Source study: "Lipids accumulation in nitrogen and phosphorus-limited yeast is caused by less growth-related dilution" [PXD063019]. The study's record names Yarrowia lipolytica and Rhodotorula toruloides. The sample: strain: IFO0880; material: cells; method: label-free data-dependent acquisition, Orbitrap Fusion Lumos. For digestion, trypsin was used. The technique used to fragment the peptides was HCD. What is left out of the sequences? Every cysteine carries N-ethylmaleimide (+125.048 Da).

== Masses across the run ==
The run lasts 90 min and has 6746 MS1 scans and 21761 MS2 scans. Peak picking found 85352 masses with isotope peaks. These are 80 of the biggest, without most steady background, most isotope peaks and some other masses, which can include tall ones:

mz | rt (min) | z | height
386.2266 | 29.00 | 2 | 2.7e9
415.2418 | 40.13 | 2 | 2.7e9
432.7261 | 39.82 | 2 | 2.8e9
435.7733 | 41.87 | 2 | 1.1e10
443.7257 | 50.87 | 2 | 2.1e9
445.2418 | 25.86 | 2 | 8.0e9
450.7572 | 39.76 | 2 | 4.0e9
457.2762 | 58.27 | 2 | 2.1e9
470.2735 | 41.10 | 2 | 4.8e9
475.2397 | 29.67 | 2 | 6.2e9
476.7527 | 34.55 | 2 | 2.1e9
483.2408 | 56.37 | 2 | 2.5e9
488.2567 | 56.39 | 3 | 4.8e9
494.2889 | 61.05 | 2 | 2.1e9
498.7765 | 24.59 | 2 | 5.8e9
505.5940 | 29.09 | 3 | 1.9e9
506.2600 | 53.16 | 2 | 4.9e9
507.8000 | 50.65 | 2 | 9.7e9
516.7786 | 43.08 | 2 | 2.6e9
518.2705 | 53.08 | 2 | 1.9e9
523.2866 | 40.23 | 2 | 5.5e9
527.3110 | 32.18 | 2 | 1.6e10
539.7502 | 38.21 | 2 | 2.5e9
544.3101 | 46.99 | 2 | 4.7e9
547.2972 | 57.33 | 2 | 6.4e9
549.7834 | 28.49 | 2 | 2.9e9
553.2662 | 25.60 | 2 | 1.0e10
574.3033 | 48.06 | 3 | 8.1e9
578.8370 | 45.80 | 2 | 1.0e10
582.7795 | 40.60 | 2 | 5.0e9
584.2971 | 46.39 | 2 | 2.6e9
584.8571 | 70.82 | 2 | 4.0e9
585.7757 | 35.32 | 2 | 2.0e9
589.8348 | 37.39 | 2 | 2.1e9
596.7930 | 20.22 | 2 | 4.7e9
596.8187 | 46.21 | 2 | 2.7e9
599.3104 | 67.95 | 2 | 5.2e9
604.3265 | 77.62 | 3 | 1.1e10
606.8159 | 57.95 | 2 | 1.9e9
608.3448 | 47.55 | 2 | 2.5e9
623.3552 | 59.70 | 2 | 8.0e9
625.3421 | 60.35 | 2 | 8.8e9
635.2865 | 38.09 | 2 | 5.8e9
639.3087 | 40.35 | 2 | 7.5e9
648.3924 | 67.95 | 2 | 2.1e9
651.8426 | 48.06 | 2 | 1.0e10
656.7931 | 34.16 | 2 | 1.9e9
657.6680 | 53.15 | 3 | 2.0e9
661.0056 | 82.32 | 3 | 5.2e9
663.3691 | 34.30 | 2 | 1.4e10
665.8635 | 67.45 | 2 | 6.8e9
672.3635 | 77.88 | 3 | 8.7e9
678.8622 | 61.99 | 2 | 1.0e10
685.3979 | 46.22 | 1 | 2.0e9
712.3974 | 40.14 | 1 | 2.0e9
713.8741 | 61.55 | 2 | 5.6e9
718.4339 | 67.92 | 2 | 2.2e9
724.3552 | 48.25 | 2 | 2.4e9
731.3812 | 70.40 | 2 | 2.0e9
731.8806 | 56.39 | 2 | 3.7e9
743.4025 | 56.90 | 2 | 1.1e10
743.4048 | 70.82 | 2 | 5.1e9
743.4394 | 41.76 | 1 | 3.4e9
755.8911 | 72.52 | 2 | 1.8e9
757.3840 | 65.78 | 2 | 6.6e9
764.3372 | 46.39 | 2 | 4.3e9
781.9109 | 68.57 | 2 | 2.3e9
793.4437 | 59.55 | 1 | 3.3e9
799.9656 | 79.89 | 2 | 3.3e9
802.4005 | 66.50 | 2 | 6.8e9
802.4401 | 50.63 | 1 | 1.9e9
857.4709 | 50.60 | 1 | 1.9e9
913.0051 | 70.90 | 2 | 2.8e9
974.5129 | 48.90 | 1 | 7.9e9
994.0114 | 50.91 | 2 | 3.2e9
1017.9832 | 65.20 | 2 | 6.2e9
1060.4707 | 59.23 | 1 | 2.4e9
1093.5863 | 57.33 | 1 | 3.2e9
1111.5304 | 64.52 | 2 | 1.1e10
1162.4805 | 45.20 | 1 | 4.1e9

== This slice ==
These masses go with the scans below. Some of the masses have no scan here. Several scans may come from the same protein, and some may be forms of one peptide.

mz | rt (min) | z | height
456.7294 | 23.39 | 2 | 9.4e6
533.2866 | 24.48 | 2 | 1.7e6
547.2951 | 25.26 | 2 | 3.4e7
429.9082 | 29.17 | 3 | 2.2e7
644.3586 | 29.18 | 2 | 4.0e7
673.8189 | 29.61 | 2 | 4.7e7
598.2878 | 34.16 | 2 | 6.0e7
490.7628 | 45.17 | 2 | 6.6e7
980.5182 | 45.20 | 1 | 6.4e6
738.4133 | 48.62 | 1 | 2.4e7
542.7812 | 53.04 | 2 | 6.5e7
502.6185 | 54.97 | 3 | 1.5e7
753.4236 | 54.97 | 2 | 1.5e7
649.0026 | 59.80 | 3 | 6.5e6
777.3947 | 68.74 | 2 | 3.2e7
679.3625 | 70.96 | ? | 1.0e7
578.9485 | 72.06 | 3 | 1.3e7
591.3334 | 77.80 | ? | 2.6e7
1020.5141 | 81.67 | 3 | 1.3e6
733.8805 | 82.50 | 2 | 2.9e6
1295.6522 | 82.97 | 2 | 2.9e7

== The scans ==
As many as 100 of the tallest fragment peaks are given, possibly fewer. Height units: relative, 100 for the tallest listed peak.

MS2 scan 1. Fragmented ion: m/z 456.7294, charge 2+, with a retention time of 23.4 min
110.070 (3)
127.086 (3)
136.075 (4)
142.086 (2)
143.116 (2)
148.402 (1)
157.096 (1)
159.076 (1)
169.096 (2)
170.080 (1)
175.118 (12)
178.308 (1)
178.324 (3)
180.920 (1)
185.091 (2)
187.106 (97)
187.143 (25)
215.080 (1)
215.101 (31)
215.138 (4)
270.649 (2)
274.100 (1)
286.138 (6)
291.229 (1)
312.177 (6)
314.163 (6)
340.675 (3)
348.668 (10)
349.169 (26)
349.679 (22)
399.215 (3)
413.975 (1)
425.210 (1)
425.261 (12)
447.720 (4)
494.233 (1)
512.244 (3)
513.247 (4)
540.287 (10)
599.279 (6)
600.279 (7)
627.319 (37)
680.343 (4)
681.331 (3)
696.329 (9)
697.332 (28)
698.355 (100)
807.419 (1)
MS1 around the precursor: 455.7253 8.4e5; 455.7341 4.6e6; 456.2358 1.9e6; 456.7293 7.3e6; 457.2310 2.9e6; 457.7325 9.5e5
Fragment matches: 175.118 (y1), 312.177 (y2), 425.261 (y3), 540.287 (y4), 270.649 (y4^2), 627.319 (y5), 314.163 (y5^2), 698.355 (y6), 349.679 (y6^2), 399.215 (y7^2), 215.101 (b2), 286.138 (b3), 680.343 (y6-H2O), 681.331 (y6-NH3), 340.675 (y6-H2O^2), 187.106 (a2), 447.720 (precursor-H2O^2), 159.076 (internal AS), 274.100 (internal ASD), 110.070 (imm H)
Top candidate: DVASDLHR
Confidence in the match: 99%
Competing matches: none

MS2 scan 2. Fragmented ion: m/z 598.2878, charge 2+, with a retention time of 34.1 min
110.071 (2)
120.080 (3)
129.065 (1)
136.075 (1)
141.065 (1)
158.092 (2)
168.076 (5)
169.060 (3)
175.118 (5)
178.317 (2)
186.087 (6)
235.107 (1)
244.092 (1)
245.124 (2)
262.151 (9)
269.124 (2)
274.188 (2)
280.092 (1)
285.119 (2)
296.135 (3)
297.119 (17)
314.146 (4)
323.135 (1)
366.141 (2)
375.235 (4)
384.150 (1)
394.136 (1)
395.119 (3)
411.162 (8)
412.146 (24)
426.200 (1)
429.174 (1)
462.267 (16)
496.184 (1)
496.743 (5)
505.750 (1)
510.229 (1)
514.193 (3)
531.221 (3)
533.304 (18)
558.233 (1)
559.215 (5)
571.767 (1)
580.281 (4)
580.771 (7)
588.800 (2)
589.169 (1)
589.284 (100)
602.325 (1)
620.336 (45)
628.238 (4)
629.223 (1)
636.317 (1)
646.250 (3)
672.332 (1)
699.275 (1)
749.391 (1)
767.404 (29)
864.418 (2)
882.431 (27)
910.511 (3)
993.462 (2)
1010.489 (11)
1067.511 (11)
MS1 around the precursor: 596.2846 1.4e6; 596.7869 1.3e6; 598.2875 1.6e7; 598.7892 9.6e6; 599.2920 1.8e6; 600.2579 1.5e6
Fragment matches: 175.118 (y1), 262.151 (y2), 375.235 (y3), 462.267 (y4), 533.304 (y5), 620.336 (y6), 767.404 (y7), 882.431 (y8), 1010.489 (y9), 505.750 (y9^2), 1067.511 (y10), 186.087 (b2), 314.146 (b3), 429.174 (b4), 245.124 (y2-NH3), 602.325 (y6-H2O), 749.391 (y7-H2O), 864.418 (y8-H2O), 993.462 (y9-NH3), 496.743 (y9-H2O^2), 168.076 (b2-H2O), 169.060 (b2-NH3), 296.135 (b3-H2O), 297.119 (b3-NH3), 411.162 (b4-H2O), 412.146 (b4-NH3), 558.233 (b5-H2O), 559.215 (b5-NH3), 646.250 (b6-NH3), 158.092 (a2), 589.284 (precursor-H2O^2), 235.107 (internal FS), 244.092 (internal QD), 120.080 (imm F)
Top candidate: QGQDFSASISR
Confidence in the match: 99%
Competing matches: none

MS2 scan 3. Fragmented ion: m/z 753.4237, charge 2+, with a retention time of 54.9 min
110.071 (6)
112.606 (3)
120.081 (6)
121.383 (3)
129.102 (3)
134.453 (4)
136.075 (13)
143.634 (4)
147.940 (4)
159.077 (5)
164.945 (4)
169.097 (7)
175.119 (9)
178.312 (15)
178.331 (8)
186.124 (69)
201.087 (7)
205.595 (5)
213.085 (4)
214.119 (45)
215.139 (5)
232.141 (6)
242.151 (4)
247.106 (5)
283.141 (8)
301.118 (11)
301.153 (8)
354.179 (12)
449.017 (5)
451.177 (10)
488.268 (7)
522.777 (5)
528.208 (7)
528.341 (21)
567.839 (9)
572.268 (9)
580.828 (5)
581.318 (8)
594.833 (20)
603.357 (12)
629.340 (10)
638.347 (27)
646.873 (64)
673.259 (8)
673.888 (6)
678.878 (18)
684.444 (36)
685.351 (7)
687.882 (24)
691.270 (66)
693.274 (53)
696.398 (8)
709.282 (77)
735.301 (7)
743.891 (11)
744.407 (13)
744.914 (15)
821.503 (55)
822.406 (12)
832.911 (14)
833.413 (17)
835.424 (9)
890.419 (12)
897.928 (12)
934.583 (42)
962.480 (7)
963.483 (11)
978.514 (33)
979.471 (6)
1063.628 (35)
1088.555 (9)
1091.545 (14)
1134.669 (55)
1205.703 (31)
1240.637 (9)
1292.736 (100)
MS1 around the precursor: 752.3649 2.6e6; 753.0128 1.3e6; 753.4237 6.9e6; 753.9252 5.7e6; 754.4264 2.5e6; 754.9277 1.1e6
Fragment matches: 528.341 (y5), 684.444 (y6), 821.503 (y7), 934.583 (y8), 1063.628 (y9), 1134.669 (y10), 567.839 (y10^2), 1205.703 (y11), 603.357 (y11^2), 1292.736 (y12), 646.873 (y12^2), 696.398 (y13^2), 214.119 (b2), 301.153 (b3), 572.268 (b6), 685.351 (b7), 822.406 (b8), 978.514 (b9), 594.833 (b11^2), 638.347 (b12^2), 687.882 (b13^2), 283.141 (b3-H2O), 354.179 (b4-H2O), 629.340 (b12-H2O^2), 678.878 (b13-H2O^2), 186.124 (a2), 744.914 (precursor-NH3^2), 159.077 (internal SA), 201.087 (internal AE), 110.071 (imm H)
Top candidate: NVSAAELHRPISVL
Confidence in the match: 99%
Competing matches: none

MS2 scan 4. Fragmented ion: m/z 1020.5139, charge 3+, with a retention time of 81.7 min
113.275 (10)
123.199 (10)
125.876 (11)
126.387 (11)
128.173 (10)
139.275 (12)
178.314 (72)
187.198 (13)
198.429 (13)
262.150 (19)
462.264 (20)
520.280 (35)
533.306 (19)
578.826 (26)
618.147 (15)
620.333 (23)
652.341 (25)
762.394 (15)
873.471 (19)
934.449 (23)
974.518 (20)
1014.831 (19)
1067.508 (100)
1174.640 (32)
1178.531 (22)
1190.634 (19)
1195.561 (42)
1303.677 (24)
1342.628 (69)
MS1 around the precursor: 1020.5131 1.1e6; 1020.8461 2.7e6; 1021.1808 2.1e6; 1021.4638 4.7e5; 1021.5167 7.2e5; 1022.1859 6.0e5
Compared with scan 2, this peptide measures about 1863.96 Da heavier. Recurring here: scan 2's y2, y4, y5, y6 and y10.
Fragment matches: 262.150 (y2), 462.264 (y4), 533.306 (y5), 620.333 (y6), 1067.508 (y10), 1195.561 (y11), 1342.628 (y12), 873.471 (b8), 974.518 (b9), 1174.640 (b11), 1303.677 (b12), 652.341 (b12^2), 1178.531 (y11-NH3), 1014.831 (precursor-NH3^3)
Top candidate: RTLSSVTQTTVEVDSLFQGQDFSASISR
Confidence in the match: 90%
Competing matches: none

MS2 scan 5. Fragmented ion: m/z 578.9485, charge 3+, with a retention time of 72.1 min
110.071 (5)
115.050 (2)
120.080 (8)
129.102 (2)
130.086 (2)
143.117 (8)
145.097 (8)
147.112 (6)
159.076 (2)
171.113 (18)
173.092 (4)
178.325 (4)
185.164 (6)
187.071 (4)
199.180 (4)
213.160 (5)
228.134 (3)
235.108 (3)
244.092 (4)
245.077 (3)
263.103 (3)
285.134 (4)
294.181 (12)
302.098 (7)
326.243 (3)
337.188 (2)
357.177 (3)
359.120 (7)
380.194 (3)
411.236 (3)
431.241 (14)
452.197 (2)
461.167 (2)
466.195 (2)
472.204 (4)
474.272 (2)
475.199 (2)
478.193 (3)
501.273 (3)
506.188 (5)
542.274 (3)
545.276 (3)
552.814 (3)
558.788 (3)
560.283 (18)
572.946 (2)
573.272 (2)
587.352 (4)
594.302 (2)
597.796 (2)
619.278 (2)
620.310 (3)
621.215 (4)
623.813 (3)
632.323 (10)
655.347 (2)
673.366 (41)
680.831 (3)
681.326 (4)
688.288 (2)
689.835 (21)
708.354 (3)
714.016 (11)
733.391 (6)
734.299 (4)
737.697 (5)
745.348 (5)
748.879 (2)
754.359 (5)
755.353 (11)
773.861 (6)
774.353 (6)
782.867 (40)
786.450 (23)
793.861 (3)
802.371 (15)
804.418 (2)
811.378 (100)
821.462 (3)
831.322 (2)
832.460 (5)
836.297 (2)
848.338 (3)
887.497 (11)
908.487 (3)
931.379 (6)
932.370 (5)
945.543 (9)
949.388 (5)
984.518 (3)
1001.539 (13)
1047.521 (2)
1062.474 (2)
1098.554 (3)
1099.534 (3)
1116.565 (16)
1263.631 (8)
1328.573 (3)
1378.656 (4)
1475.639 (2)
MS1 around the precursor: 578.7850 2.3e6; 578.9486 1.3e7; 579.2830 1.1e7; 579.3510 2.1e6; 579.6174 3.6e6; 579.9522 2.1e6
Fragment matches: 147.112 (y1), 294.181 (y2), 431.241 (y3), 560.283 (y4), 673.366 (y5), 337.188 (y5^2), 786.450 (y6), 887.497 (y7), 1001.539 (y8), 501.273 (y8^2), 1116.565 (y9), 558.788 (y9^2), 1263.631 (y10), 632.323 (y10^2), 1378.656 (y11), 689.835 (y11^2), 754.359 (y12^2), 782.867 (y13^2), 811.378 (y14^2), 171.113 (b2), 228.134 (b3), 357.177 (b4), 472.204 (b5), 619.278 (b6), 734.299 (b7), 848.338 (b8), 949.388 (b9), 1062.474 (b10), 129.102 (y1-H2O), 130.086 (y1-NH3), 542.274 (y4-H2O), 984.518 (y8-NH3), 1098.554 (y9-H2O), 1099.534 (y9-NH3), 623.813 (y10-NH3^2), 680.831 (y11-H2O^2), 681.326 (y11-NH3^2), 745.348 (y12-H2O^2), 773.861 (y13-H2O^2), 774.353 (y13-NH3^2), 802.371 (y14-H2O^2), 831.322 (b8-NH3), 931.379 (b9-H2O), 932.370 (b9-NH3), 143.117 (a2), 572.946 (precursor-H2O^3), 573.272 (precursor-NH3^3), 115.050 (internal GG), 159.076 (internal GE-CO), 187.071 (internal GE), 235.108 (internal DF-CO), 244.092 (internal GGE), 245.077 (internal ED), 263.103 (internal DF), 285.134 (internal HF), 302.098 (internal GED), 359.120 (internal GGED), 380.194 (internal LEH), 478.193 (internal FDNT), 110.071 (imm H), 120.080 (imm F)
Top candidate: LGGEDFDNTLLEHFK
Confidence in the match: 99%
Competing matches: none

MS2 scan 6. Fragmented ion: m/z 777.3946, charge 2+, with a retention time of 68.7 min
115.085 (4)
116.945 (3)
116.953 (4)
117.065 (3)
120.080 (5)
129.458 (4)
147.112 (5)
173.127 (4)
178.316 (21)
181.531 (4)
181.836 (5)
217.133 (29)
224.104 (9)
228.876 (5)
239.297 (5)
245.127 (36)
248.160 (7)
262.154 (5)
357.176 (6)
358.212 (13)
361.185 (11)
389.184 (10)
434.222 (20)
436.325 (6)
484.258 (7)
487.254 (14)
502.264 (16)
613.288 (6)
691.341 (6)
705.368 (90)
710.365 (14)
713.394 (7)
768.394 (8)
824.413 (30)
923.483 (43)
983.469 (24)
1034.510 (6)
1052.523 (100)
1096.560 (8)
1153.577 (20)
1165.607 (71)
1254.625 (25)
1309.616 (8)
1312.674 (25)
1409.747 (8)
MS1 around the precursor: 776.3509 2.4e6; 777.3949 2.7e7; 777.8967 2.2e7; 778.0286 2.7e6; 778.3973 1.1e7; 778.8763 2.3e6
Fragment matches: 147.112 (y1), 248.160 (y2), 434.222 (y4), 710.365 (y6), 824.413 (y7), 923.483 (y8), 1052.523 (y9), 1165.607 (y10), 1312.674 (y11), 705.368 (y12^2), 389.184 (b4), 502.264 (b5), 1034.510 (y9-H2O), 224.104 (b3-H2O), 484.258 (b5-H2O), 117.065 (a2), 361.185 (a4), 768.394 (precursor-H2O^2), 217.133 (internal PF-CO), 245.127 (internal PF), 358.212 (internal PFI), 487.254 (internal PFIE), 120.080 (imm F)
Top candidate: GSPFIEVNYLGETK
Confidence in the match: 99%
Competing matches: none

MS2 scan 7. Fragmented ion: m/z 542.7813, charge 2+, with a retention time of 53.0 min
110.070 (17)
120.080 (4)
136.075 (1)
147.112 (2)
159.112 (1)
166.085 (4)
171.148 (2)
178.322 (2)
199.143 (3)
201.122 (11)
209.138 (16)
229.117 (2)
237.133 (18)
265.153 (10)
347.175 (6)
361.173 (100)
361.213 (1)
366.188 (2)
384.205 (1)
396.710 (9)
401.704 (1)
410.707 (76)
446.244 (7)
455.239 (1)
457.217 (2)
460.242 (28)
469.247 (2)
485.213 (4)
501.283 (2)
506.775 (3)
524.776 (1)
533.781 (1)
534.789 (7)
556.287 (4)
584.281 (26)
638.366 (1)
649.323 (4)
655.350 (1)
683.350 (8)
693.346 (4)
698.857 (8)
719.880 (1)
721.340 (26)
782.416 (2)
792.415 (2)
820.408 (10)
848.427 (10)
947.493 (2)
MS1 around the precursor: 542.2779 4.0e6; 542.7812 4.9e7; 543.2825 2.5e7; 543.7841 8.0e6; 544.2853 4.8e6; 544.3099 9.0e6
Fragment matches: 166.085 (y1), 265.153 (y2), 501.283 (y4), 848.427 (y7), 947.493 (y8), 237.133 (b2), 384.205 (b3), 455.239 (b4), 584.281 (b5), 721.340 (b6), 361.173 (b6^2), 820.408 (b7), 410.707 (b7^2), 460.242 (b8^2), 683.350 (y6-H2O), 366.188 (b3-H2O), 401.704 (b7-H2O^2), 209.138 (a2), 556.287 (a5), 693.346 (a6), 792.415 (a7), 171.148 (internal VV-CO), 199.143 (internal VV), 485.213 (internal FAEH), 110.070 (imm H), 120.080 (imm F)
Top candidate: HVFAEHVVF
Confidence in the match: 99%
Competing matches: none

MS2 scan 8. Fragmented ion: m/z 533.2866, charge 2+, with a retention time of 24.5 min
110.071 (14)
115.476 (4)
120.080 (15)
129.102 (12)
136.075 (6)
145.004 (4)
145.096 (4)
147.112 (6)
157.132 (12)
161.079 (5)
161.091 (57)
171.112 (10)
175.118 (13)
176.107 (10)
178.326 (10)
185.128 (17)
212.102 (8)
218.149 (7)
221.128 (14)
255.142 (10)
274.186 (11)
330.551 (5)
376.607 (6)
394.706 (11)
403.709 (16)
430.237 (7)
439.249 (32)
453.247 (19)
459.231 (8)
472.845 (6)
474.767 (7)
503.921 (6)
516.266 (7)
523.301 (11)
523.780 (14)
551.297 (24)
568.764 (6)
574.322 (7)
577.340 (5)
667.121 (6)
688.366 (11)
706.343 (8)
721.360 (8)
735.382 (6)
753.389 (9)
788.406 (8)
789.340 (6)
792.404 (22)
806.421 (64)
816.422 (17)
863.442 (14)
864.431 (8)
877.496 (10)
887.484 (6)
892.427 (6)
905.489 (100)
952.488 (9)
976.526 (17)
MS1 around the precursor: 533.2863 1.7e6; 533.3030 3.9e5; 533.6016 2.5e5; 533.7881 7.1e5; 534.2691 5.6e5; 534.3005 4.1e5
Fragment matches: 161.091 (y2), 753.389 (y8), 952.488 (y10), 185.128 (b2), 551.297 (b5), 735.382 (b7), 806.421 (b8), 403.709 (b8^2), 905.489 (b9), 453.247 (b9^2), 976.526 (b10), 863.442 (y9-H2O), 864.431 (y9-NH3), 788.406 (b8-H2O), 394.706 (b8-H2O^2), 887.484 (b9-H2O), 157.132 (a2), 523.301 (a5), 877.496 (a9), 171.112 (internal AV), 110.071 (imm H)
Top candidate: LAQTHPSAVAA
Confidence in the match: 99%
Competing matches: none

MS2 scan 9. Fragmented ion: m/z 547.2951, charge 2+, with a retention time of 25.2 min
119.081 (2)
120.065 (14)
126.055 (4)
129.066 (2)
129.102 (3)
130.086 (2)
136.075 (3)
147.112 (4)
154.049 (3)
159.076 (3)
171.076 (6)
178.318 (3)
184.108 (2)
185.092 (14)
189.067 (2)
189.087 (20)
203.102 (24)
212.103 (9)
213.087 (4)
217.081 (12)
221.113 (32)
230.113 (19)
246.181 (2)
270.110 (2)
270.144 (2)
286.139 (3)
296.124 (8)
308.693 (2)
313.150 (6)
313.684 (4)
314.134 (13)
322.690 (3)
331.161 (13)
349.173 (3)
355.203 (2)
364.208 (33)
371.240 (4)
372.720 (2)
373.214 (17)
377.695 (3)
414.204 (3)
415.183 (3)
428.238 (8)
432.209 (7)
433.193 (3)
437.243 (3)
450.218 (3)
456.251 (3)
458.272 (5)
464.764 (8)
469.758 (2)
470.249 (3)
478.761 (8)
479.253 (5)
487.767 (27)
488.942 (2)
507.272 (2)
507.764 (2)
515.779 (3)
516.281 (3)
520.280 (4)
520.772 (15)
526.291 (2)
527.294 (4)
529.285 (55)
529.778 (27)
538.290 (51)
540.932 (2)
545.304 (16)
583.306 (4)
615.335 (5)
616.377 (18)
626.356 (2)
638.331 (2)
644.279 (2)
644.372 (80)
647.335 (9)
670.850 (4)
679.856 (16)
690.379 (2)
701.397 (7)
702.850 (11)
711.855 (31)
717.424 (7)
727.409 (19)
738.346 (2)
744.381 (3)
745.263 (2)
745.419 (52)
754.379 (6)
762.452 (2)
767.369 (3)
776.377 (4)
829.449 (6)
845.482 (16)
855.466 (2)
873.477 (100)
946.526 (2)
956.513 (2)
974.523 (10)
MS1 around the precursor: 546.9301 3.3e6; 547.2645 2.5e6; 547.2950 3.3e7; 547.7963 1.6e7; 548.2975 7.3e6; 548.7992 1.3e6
Fragment matches: 120.065 (y1), 221.113 (y2), 349.173 (y3), 450.218 (y4), 371.240 (b3), 458.272 (b4), 545.304 (b5), 644.372 (b6), 322.690 (b6^2), 745.419 (b7), 373.214 (b7^2), 873.477 (b8), 437.243 (b8^2), 974.523 (b9), 487.767 (b9^2), 203.102 (y2-H2O), 331.161 (y3-H2O), 432.209 (y4-H2O), 433.193 (y4-NH3), 527.294 (b5-H2O), 626.356 (b6-H2O), 313.684 (b6-H2O^2), 727.409 (b7-H2O), 364.208 (b7-H2O^2), 855.466 (b8-H2O), 428.238 (b8-H2O^2), 956.513 (b9-H2O), 478.761 (b9-H2O^2), 479.253 (b9-NH3^2), 616.377 (a6), 717.424 (a7), 845.482 (a8), 946.526 (a9), 538.290 (precursor-H2O^2), 212.103 (internal TQ-H2O), 230.113 (internal TQ)
Top candidate: RTLSSVTQTT
Confidence in the match: 99%
Competing matches: none

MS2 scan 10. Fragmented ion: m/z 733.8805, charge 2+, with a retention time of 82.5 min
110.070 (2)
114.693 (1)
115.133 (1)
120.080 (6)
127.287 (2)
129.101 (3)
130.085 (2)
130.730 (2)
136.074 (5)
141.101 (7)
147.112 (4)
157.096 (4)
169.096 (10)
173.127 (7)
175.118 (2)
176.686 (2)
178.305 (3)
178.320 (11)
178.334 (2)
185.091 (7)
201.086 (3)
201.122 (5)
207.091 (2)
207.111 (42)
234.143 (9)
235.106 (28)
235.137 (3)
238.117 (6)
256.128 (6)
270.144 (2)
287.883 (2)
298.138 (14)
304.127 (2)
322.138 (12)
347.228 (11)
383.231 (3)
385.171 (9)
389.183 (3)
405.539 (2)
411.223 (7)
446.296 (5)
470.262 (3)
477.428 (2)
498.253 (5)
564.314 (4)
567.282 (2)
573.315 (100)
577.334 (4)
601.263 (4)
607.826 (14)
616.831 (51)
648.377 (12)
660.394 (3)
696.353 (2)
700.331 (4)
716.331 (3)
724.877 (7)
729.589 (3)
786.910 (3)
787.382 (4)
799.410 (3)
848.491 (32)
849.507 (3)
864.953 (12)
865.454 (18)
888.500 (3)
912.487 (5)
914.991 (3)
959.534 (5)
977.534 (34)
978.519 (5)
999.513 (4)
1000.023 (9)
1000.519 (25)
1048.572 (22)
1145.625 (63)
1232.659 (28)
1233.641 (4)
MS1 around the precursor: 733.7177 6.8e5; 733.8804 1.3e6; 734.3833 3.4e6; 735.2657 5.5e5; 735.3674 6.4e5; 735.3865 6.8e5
Fragment matches: 147.112 (y1), 234.143 (y2), 347.228 (y3), 446.296 (y4), 577.334 (y5), 648.377 (y6), 848.491 (y8), 977.534 (y9), 1048.572 (y10), 1145.625 (y11), 573.315 (y11^2), 1232.659 (y12), 616.831 (y12^2), 235.106 (b2), 322.138 (b3), 1233.641 (b12), 129.101 (y1-H2O), 130.085 (y1-NH3), 959.534 (y9-H2O), 564.314 (y11-H2O^2), 607.826 (y12-H2O^2), 304.127 (b3-H2O), 601.263 (b6-H2O), 207.111 (a2), 724.877 (precursor-H2O^2), 141.101 (internal PA-CO), 157.096 (internal SP-CO), 169.096 (internal PA), 173.127 (internal IS-CO), 185.091 (internal SP), 201.086 (internal AE), 201.122 (internal IS), 238.117 (internal SPA-H2O), 256.128 (internal SPA), 298.138 (internal PAE), 385.171 (internal SPAE), 389.183 (internal SAMV), 411.223 (internal PAEI), 498.253 (internal PAEIS), 120.080 (imm F)
Top candidate: SFSPAEISAMVLSK
Confidence in the match: 99%
Competing matches: none

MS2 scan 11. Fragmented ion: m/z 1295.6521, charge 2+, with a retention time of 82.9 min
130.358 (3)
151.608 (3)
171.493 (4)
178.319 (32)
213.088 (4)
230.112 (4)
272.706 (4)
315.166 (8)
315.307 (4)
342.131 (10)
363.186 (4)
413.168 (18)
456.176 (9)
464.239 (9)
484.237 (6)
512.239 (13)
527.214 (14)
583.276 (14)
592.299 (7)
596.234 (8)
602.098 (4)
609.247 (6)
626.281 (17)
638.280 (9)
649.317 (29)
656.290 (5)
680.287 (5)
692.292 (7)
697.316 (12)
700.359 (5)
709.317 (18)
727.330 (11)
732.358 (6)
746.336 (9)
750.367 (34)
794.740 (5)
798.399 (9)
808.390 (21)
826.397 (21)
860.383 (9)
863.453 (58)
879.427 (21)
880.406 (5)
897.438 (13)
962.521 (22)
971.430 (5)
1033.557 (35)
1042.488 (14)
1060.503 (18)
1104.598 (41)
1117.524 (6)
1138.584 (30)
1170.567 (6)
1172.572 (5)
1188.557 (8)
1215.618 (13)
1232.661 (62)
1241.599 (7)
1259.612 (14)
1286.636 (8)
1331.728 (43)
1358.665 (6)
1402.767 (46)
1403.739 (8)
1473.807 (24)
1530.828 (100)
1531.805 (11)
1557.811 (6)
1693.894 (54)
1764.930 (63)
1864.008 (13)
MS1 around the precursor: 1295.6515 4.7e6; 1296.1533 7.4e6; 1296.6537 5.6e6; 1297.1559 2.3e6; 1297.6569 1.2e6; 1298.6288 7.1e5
Fragment matches: 363.186 (y3), 464.239 (y4), 592.299 (y5), 649.317 (y6), 750.367 (y7), 863.453 (y8), 962.521 (y9), 1033.557 (y10), 1104.598 (y11), 1232.661 (y12), 1331.728 (y13), 1402.767 (y14), 1473.807 (y15), 1530.828 (y16), 1693.894 (y17), 1764.930 (y18), 1864.008 (y19), 1138.584 (y23^2), 315.166 (b3), 656.290 (b6), 727.330 (b7), 826.397 (b8), 897.438 (b9), 1060.503 (b10), 1117.524 (b11), 1188.557 (b12), 1259.612 (b13), 1358.665 (b14), 732.358 (y7-H2O), 1215.618 (y12-NH3), 638.280 (b6-H2O), 709.317 (b7-H2O), 808.390 (b8-H2O), 879.427 (b9-H2O), 880.406 (b9-NH3), 1042.488 (b10-H2O), 1170.567 (b12-H2O), 1241.599 (b13-H2O), 213.088 (internal PD), 342.131 (internal PDE), 413.168 (internal PDEA), 456.176 (internal NPDE), 512.239 (internal PDEAV), 583.276 (internal PDEAVA)
Top candidate: SINPDEAVAYGAAVQAAVLTGQTSEK
Confidence in the match: 99%
Competing matches: none

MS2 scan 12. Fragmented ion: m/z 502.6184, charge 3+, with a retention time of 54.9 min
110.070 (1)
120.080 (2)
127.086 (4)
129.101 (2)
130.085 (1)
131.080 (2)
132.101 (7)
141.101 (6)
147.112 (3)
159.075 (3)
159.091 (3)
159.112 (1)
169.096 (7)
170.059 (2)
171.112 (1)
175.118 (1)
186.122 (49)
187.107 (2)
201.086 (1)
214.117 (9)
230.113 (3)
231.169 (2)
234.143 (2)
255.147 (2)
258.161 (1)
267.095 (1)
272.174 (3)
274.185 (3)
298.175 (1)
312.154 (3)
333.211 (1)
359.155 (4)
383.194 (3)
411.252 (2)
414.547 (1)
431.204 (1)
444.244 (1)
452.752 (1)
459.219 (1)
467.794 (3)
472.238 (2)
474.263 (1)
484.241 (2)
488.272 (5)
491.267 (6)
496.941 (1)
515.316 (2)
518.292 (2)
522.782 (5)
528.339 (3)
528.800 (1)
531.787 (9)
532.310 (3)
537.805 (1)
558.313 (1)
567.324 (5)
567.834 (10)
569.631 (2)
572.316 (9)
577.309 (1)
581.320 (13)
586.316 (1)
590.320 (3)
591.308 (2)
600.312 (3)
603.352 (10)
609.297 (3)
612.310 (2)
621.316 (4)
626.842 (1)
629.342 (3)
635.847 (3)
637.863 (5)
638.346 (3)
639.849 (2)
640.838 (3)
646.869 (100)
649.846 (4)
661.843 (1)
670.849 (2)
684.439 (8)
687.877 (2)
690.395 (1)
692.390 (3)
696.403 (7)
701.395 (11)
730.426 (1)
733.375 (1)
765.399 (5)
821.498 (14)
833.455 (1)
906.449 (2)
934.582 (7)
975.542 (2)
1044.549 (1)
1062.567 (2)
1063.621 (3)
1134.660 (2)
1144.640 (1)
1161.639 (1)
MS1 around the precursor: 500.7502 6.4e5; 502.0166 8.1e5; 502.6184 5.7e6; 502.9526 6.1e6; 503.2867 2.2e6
The same neutral mass as scan 3, at another charge and at about the same time. Recurring here: that scan's y7, y8, y9, y10, y10^2, y11^2, y12^2 and y13^2.
Fragment matches: 132.101 (y1), 231.169 (y2), 528.339 (y5), 684.439 (y6), 821.498 (y7), 411.252 (y7^2), 934.582 (y8), 467.794 (y8^2), 1063.621 (y9), 532.310 (y9^2), 1134.660 (y10), 567.834 (y10^2), 603.352 (y11^2), 646.869 (y12^2), 696.403 (y13^2), 214.117 (b2), 638.346 (b12^2), 687.877 (b13^2), 637.863 (y12-H2O^2), 586.316 (b11-NH3^2), 629.342 (b12-H2O^2), 186.122 (a2), 496.941 (precursor-NH3^3), 131.080 (internal SA-CO), 159.075 (internal SA), 159.112 (internal VS-CO), 169.096 (internal VS-H2O), 187.107 (internal VS), 201.086 (internal AE), 230.113 (internal SAA), 298.175 (internal PIS), 359.155 (internal SAAE), 110.070 (imm H)
Top candidate: NVSAAELHRPISVL
Confidence in the match: 99%
Competing matches: none

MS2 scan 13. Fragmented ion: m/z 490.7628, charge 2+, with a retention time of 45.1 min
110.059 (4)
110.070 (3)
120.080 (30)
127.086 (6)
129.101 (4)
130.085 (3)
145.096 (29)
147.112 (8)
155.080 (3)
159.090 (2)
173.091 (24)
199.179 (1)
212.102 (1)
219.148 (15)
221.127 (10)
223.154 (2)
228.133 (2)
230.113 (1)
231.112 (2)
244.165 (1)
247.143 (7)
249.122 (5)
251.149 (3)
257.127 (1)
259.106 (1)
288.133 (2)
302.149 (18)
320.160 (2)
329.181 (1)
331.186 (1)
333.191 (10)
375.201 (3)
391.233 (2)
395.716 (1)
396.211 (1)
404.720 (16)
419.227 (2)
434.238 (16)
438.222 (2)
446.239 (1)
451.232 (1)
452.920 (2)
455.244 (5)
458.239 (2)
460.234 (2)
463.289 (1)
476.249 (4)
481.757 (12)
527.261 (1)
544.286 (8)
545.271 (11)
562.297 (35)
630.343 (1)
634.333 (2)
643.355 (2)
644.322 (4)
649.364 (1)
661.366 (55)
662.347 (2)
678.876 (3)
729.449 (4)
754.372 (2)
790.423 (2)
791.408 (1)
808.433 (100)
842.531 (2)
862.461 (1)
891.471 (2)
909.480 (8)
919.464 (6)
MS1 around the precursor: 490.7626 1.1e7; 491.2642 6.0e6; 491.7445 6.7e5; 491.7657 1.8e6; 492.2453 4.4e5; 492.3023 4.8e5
Fragment matches: 147.112 (y1), 333.191 (y2), 434.238 (y3), 562.297 (y4), 661.366 (y5), 331.186 (y5^2), 808.433 (y6), 404.720 (y6^2), 909.480 (y7), 455.244 (y7^2), 173.091 (b2), 320.160 (b3), 419.227 (b4), 129.101 (y1-H2O), 130.085 (y1-NH3), 544.286 (y4-H2O), 545.271 (y4-NH3), 643.355 (y5-H2O), 790.423 (y6-H2O), 791.408 (y6-NH3), 395.716 (y6-H2O^2), 396.211 (y6-NH3^2), 891.471 (y7-H2O), 446.239 (y7-H2O^2), 155.080 (b2-H2O), 302.149 (b3-H2O), 145.096 (a2), 391.233 (a4), 481.757 (precursor-H2O^2), 212.102 (internal QT-H2O), 219.148 (internal FV-CO), 221.127 (internal TF-CO), 228.133 (internal VQ), 230.113 (internal QT), 231.112 (internal TF-H2O), 247.143 (internal FV), 249.122 (internal TF), 288.133 (internal TW), 329.181 (internal VQT), 375.201 (internal FVQ), 476.249 (internal TFVQ), 120.080 (imm F), 159.090 (imm W)
Top candidate: ATFVQTWK
Confidence in the match: 99%
Competing matches: none

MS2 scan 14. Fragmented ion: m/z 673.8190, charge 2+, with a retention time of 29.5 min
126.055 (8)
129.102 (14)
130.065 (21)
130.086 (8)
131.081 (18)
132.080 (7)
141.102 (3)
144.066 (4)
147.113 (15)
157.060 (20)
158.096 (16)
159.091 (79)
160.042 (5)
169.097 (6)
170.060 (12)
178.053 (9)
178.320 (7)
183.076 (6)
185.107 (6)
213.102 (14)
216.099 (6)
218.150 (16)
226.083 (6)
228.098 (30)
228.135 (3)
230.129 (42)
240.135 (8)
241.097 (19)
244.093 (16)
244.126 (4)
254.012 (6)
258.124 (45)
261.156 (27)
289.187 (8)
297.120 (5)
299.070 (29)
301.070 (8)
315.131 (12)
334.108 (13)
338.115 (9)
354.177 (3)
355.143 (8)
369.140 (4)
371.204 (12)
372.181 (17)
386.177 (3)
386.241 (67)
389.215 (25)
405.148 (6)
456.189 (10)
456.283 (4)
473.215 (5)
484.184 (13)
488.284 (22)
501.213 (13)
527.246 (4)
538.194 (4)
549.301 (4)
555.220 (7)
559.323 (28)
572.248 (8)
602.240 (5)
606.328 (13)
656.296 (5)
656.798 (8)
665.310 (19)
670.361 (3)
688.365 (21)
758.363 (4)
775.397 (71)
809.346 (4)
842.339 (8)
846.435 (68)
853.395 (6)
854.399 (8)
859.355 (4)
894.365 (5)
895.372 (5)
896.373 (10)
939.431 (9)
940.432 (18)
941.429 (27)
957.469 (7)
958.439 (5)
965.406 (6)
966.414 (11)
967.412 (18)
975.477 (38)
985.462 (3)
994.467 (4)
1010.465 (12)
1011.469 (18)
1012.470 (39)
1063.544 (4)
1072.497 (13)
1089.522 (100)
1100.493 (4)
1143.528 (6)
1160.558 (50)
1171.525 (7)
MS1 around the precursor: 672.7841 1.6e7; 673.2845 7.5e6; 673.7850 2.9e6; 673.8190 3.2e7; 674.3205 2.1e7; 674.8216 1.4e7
Fragment matches: 147.113 (y1), 261.156 (y2), 389.215 (y3), 488.284 (y4), 559.323 (y5), 688.365 (y6), 775.397 (y7), 846.435 (y8), 975.477 (y9), 1089.522 (y10), 1160.558 (y11), 258.124 (b2), 501.213 (b4), 572.248 (b5), 859.355 (b8), 958.439 (b9), 129.102 (y1-H2O), 130.086 (y1-NH3), 371.204 (y3-H2O), 670.361 (y6-H2O), 957.469 (y9-H2O), 1072.497 (y10-NH3), 1143.528 (y11-NH3), 355.143 (b3-NH3), 484.184 (b4-NH3), 555.220 (b5-NH3), 842.339 (b8-NH3), 230.129 (a2), 473.215 (a4), 665.310 (precursor-NH3^2), 216.099 (internal NE-CO), 226.083 (internal NE-H2O), 228.135 (internal VQ), 244.093 (internal NE), 297.120 (internal ANE-H2O), 315.131 (internal ANE), 159.091 (imm W)
Top candidate: WANEASEAVQNK
Confidence in the match: 99%
Competing matches: none

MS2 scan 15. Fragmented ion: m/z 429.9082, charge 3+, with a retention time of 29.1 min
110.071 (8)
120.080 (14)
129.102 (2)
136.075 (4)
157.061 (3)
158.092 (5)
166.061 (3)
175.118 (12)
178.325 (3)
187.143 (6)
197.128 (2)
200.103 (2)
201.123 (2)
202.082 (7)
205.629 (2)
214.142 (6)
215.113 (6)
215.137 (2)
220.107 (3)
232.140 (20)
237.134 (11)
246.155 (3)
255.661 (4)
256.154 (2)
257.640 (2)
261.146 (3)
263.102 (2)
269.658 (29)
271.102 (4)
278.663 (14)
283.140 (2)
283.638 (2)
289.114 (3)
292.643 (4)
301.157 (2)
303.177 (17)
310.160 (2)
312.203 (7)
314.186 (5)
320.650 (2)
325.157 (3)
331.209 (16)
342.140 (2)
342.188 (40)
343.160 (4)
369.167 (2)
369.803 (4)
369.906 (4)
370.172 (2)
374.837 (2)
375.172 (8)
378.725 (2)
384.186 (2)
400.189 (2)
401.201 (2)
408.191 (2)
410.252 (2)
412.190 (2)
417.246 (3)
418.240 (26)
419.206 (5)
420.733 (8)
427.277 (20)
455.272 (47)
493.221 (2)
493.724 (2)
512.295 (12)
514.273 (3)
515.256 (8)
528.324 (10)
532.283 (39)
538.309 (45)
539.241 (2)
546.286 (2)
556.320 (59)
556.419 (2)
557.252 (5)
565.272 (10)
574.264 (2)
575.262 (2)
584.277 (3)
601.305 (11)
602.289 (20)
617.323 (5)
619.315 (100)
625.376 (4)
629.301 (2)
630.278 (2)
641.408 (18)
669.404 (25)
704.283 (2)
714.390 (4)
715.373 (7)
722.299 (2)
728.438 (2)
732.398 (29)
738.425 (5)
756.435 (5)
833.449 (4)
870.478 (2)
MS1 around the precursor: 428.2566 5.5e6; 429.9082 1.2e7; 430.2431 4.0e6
Fragment matches: 175.118 (y1), 232.140 (y2), 331.209 (y3), 418.240 (y4), 532.283 (y5), 619.315 (y6), 310.160 (y6^2), 732.398 (y7), 833.449 (y8), 342.188 (b3), 455.272 (b4), 556.320 (b5), 278.663 (b5^2), 669.404 (b6), 756.435 (b7), 378.725 (b7^2), 870.478 (b8), 158.092 (y1-NH3), 215.113 (y2-NH3), 514.273 (y5-H2O), 515.256 (y5-NH3), 257.640 (y5-H2O^2), 601.305 (y6-H2O), 602.289 (y6-NH3), 301.157 (y6-H2O^2), 714.390 (y7-H2O), 715.373 (y7-NH3), 538.309 (b5-H2O), 269.658 (b5-H2O^2), 738.425 (b7-H2O), 427.277 (a4), 528.324 (a5), 641.408 (a6), 728.438 (a7), 187.143 (internal IT-CO), 197.128 (internal IT-H2O), 201.123 (internal IS), 202.082 (internal SN), 215.137 (internal IT), 271.102 (internal SNS-H2O), 289.114 (internal SNS)
Top candidate: RANITISNSVGR
Confidence in the match: 99%
Competing matches: none

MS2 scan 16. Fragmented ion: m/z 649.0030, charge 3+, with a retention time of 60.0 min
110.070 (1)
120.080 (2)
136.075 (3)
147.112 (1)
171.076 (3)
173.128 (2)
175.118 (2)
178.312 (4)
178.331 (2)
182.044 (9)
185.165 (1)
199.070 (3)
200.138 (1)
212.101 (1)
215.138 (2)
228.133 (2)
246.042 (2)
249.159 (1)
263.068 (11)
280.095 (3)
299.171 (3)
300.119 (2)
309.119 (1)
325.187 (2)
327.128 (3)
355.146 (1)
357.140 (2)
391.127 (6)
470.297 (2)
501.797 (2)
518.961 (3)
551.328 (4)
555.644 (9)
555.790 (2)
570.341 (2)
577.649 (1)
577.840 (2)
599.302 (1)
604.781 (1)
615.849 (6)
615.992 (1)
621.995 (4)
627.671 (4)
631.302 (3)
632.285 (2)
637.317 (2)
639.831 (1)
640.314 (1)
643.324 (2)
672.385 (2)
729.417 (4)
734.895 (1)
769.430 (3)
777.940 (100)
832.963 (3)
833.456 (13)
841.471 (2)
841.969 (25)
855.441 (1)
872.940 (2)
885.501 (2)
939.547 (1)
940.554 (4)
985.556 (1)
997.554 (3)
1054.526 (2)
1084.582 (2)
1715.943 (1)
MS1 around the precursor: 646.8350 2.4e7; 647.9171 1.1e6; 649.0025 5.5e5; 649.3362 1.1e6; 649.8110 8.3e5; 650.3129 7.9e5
Fragment matches: 175.118 (y1), 570.341 (y5), 501.797 (y8^2), 551.328 (y9^2), 615.849 (y10^2), 672.385 (y11^2), 729.417 (y12^2), 777.940 (y13^2), 518.961 (y13^3), 841.969 (y14^2), 263.068 (b2), 391.127 (b3), 985.556 (y8-NH3), 769.430 (y13-NH3^2), 832.963 (y14-H2O^2), 833.456 (y14-NH3^2), 199.070 (b2-CH4SO), 327.128 (b3-CH4SO), 627.671 (precursor-CH4SO^3), 643.324 (precursor-NH3^3), 200.138 (internal NL-CO), 212.101 (internal PN), 228.133 (internal NL), 299.171 (internal NAI), 325.187 (internal PNL), 136.075 (imm Y)
Top candidate: DM(ox)QPNLEVIYRPNAIR
Confidence in the match: 99%
Competing matches: none

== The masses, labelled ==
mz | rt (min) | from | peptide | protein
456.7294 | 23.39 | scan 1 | DVASDLHR | RHTO0S13e00606g1_1 (A0A061BI93)
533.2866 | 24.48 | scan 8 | LAQTHPSAVAA | Coatomer subunit gamma (A0A0K3CEE4)
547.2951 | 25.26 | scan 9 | RTLSSVTQTT | non-chaperonin molecular chaperone ATPase (A0A0K3CKS4)
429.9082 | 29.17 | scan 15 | RANITISNSVGR | non-chaperonin molecular chaperone ATPase (A0A0K3CKS4)
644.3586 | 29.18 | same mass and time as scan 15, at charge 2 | RANITISNSVGR | non-chaperonin molecular chaperone ATPase (A0A0K3CKS4)
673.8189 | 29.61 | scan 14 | WANEASEAVQNK | Coatomer subunit gamma (A0A0K3CEE4)
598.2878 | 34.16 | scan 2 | QGQDFSASISR | non-chaperonin molecular chaperone ATPase (A0A0K3CKS4)
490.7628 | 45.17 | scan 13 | ATFVQTWK | RHTO0S13e00606g1_1 (A0A061BI93)
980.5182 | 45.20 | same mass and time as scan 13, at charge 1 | ATFVQTWK | RHTO0S13e00606g1_1 (A0A061BI93)
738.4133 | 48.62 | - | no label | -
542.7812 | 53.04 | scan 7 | HVFAEHVVF | Coatomer subunit gamma (A0A0K3CEE4)
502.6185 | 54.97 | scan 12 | NVSAAELHRPISVL | Coatomer subunit gamma (A0A0K3CEE4)
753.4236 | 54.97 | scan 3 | NVSAAELHRPISVL | Coatomer subunit gamma (A0A0K3CEE4)
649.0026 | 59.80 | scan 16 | DM(ox)QPNLEVIYRPNAIR | Coatomer subunit gamma (A0A0K3CEE4)
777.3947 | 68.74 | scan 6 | GSPFIEVNYLGETK | non-chaperonin molecular chaperone ATPase (A0A0K3CKS4)
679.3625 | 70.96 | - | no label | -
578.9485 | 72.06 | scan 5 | LGGEDFDNTLLEHFK | non-chaperonin molecular chaperone ATPase (A0A0K3CKS4)
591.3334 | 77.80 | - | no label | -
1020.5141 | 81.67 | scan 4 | RTLSSVTQTTVEVDSLFQGQDFSASISR | non-chaperonin molecular chaperone ATPase (A0A0K3CKS4)
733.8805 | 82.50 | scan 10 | SFSPAEISAMVLSK | non-chaperonin molecular chaperone ATPase (A0A0K3CKS4)
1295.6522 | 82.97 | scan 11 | SINPDEAVAYGAAVQAAVLTGQTSEK | non-chaperonin molecular chaperone ATPase (A0A0K3CKS4)

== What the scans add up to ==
- Scans 1 and 13: 2 peptides of RHTO0S13e00606g1_1 (RHTO0S_13e00606g, A0A061BI93). These scans cover residues 93-100 and 300-307 of its 559 residues.
- Scans 2, 4, 5, 6, 9, 10, 11 and 15: 8 peptides of non-chaperonin molecular chaperone ATPase (FGENESH: predicted gene_9.267, A0A0K3CKS4). These scans cover residues 116-143, 248-262, 292-319, 382-407 and 518-529 of its 629 residues.
- Scans 3, 7, 8, 12, 14 and 16: 5 peptides of Coatomer subunit gamma (FGENESH: predicted gene_5.326, A0A0K3CEE4). These scans cover residues 107-122, 173-184, 296-309, 331-341 and 687-695 of its 910 residues.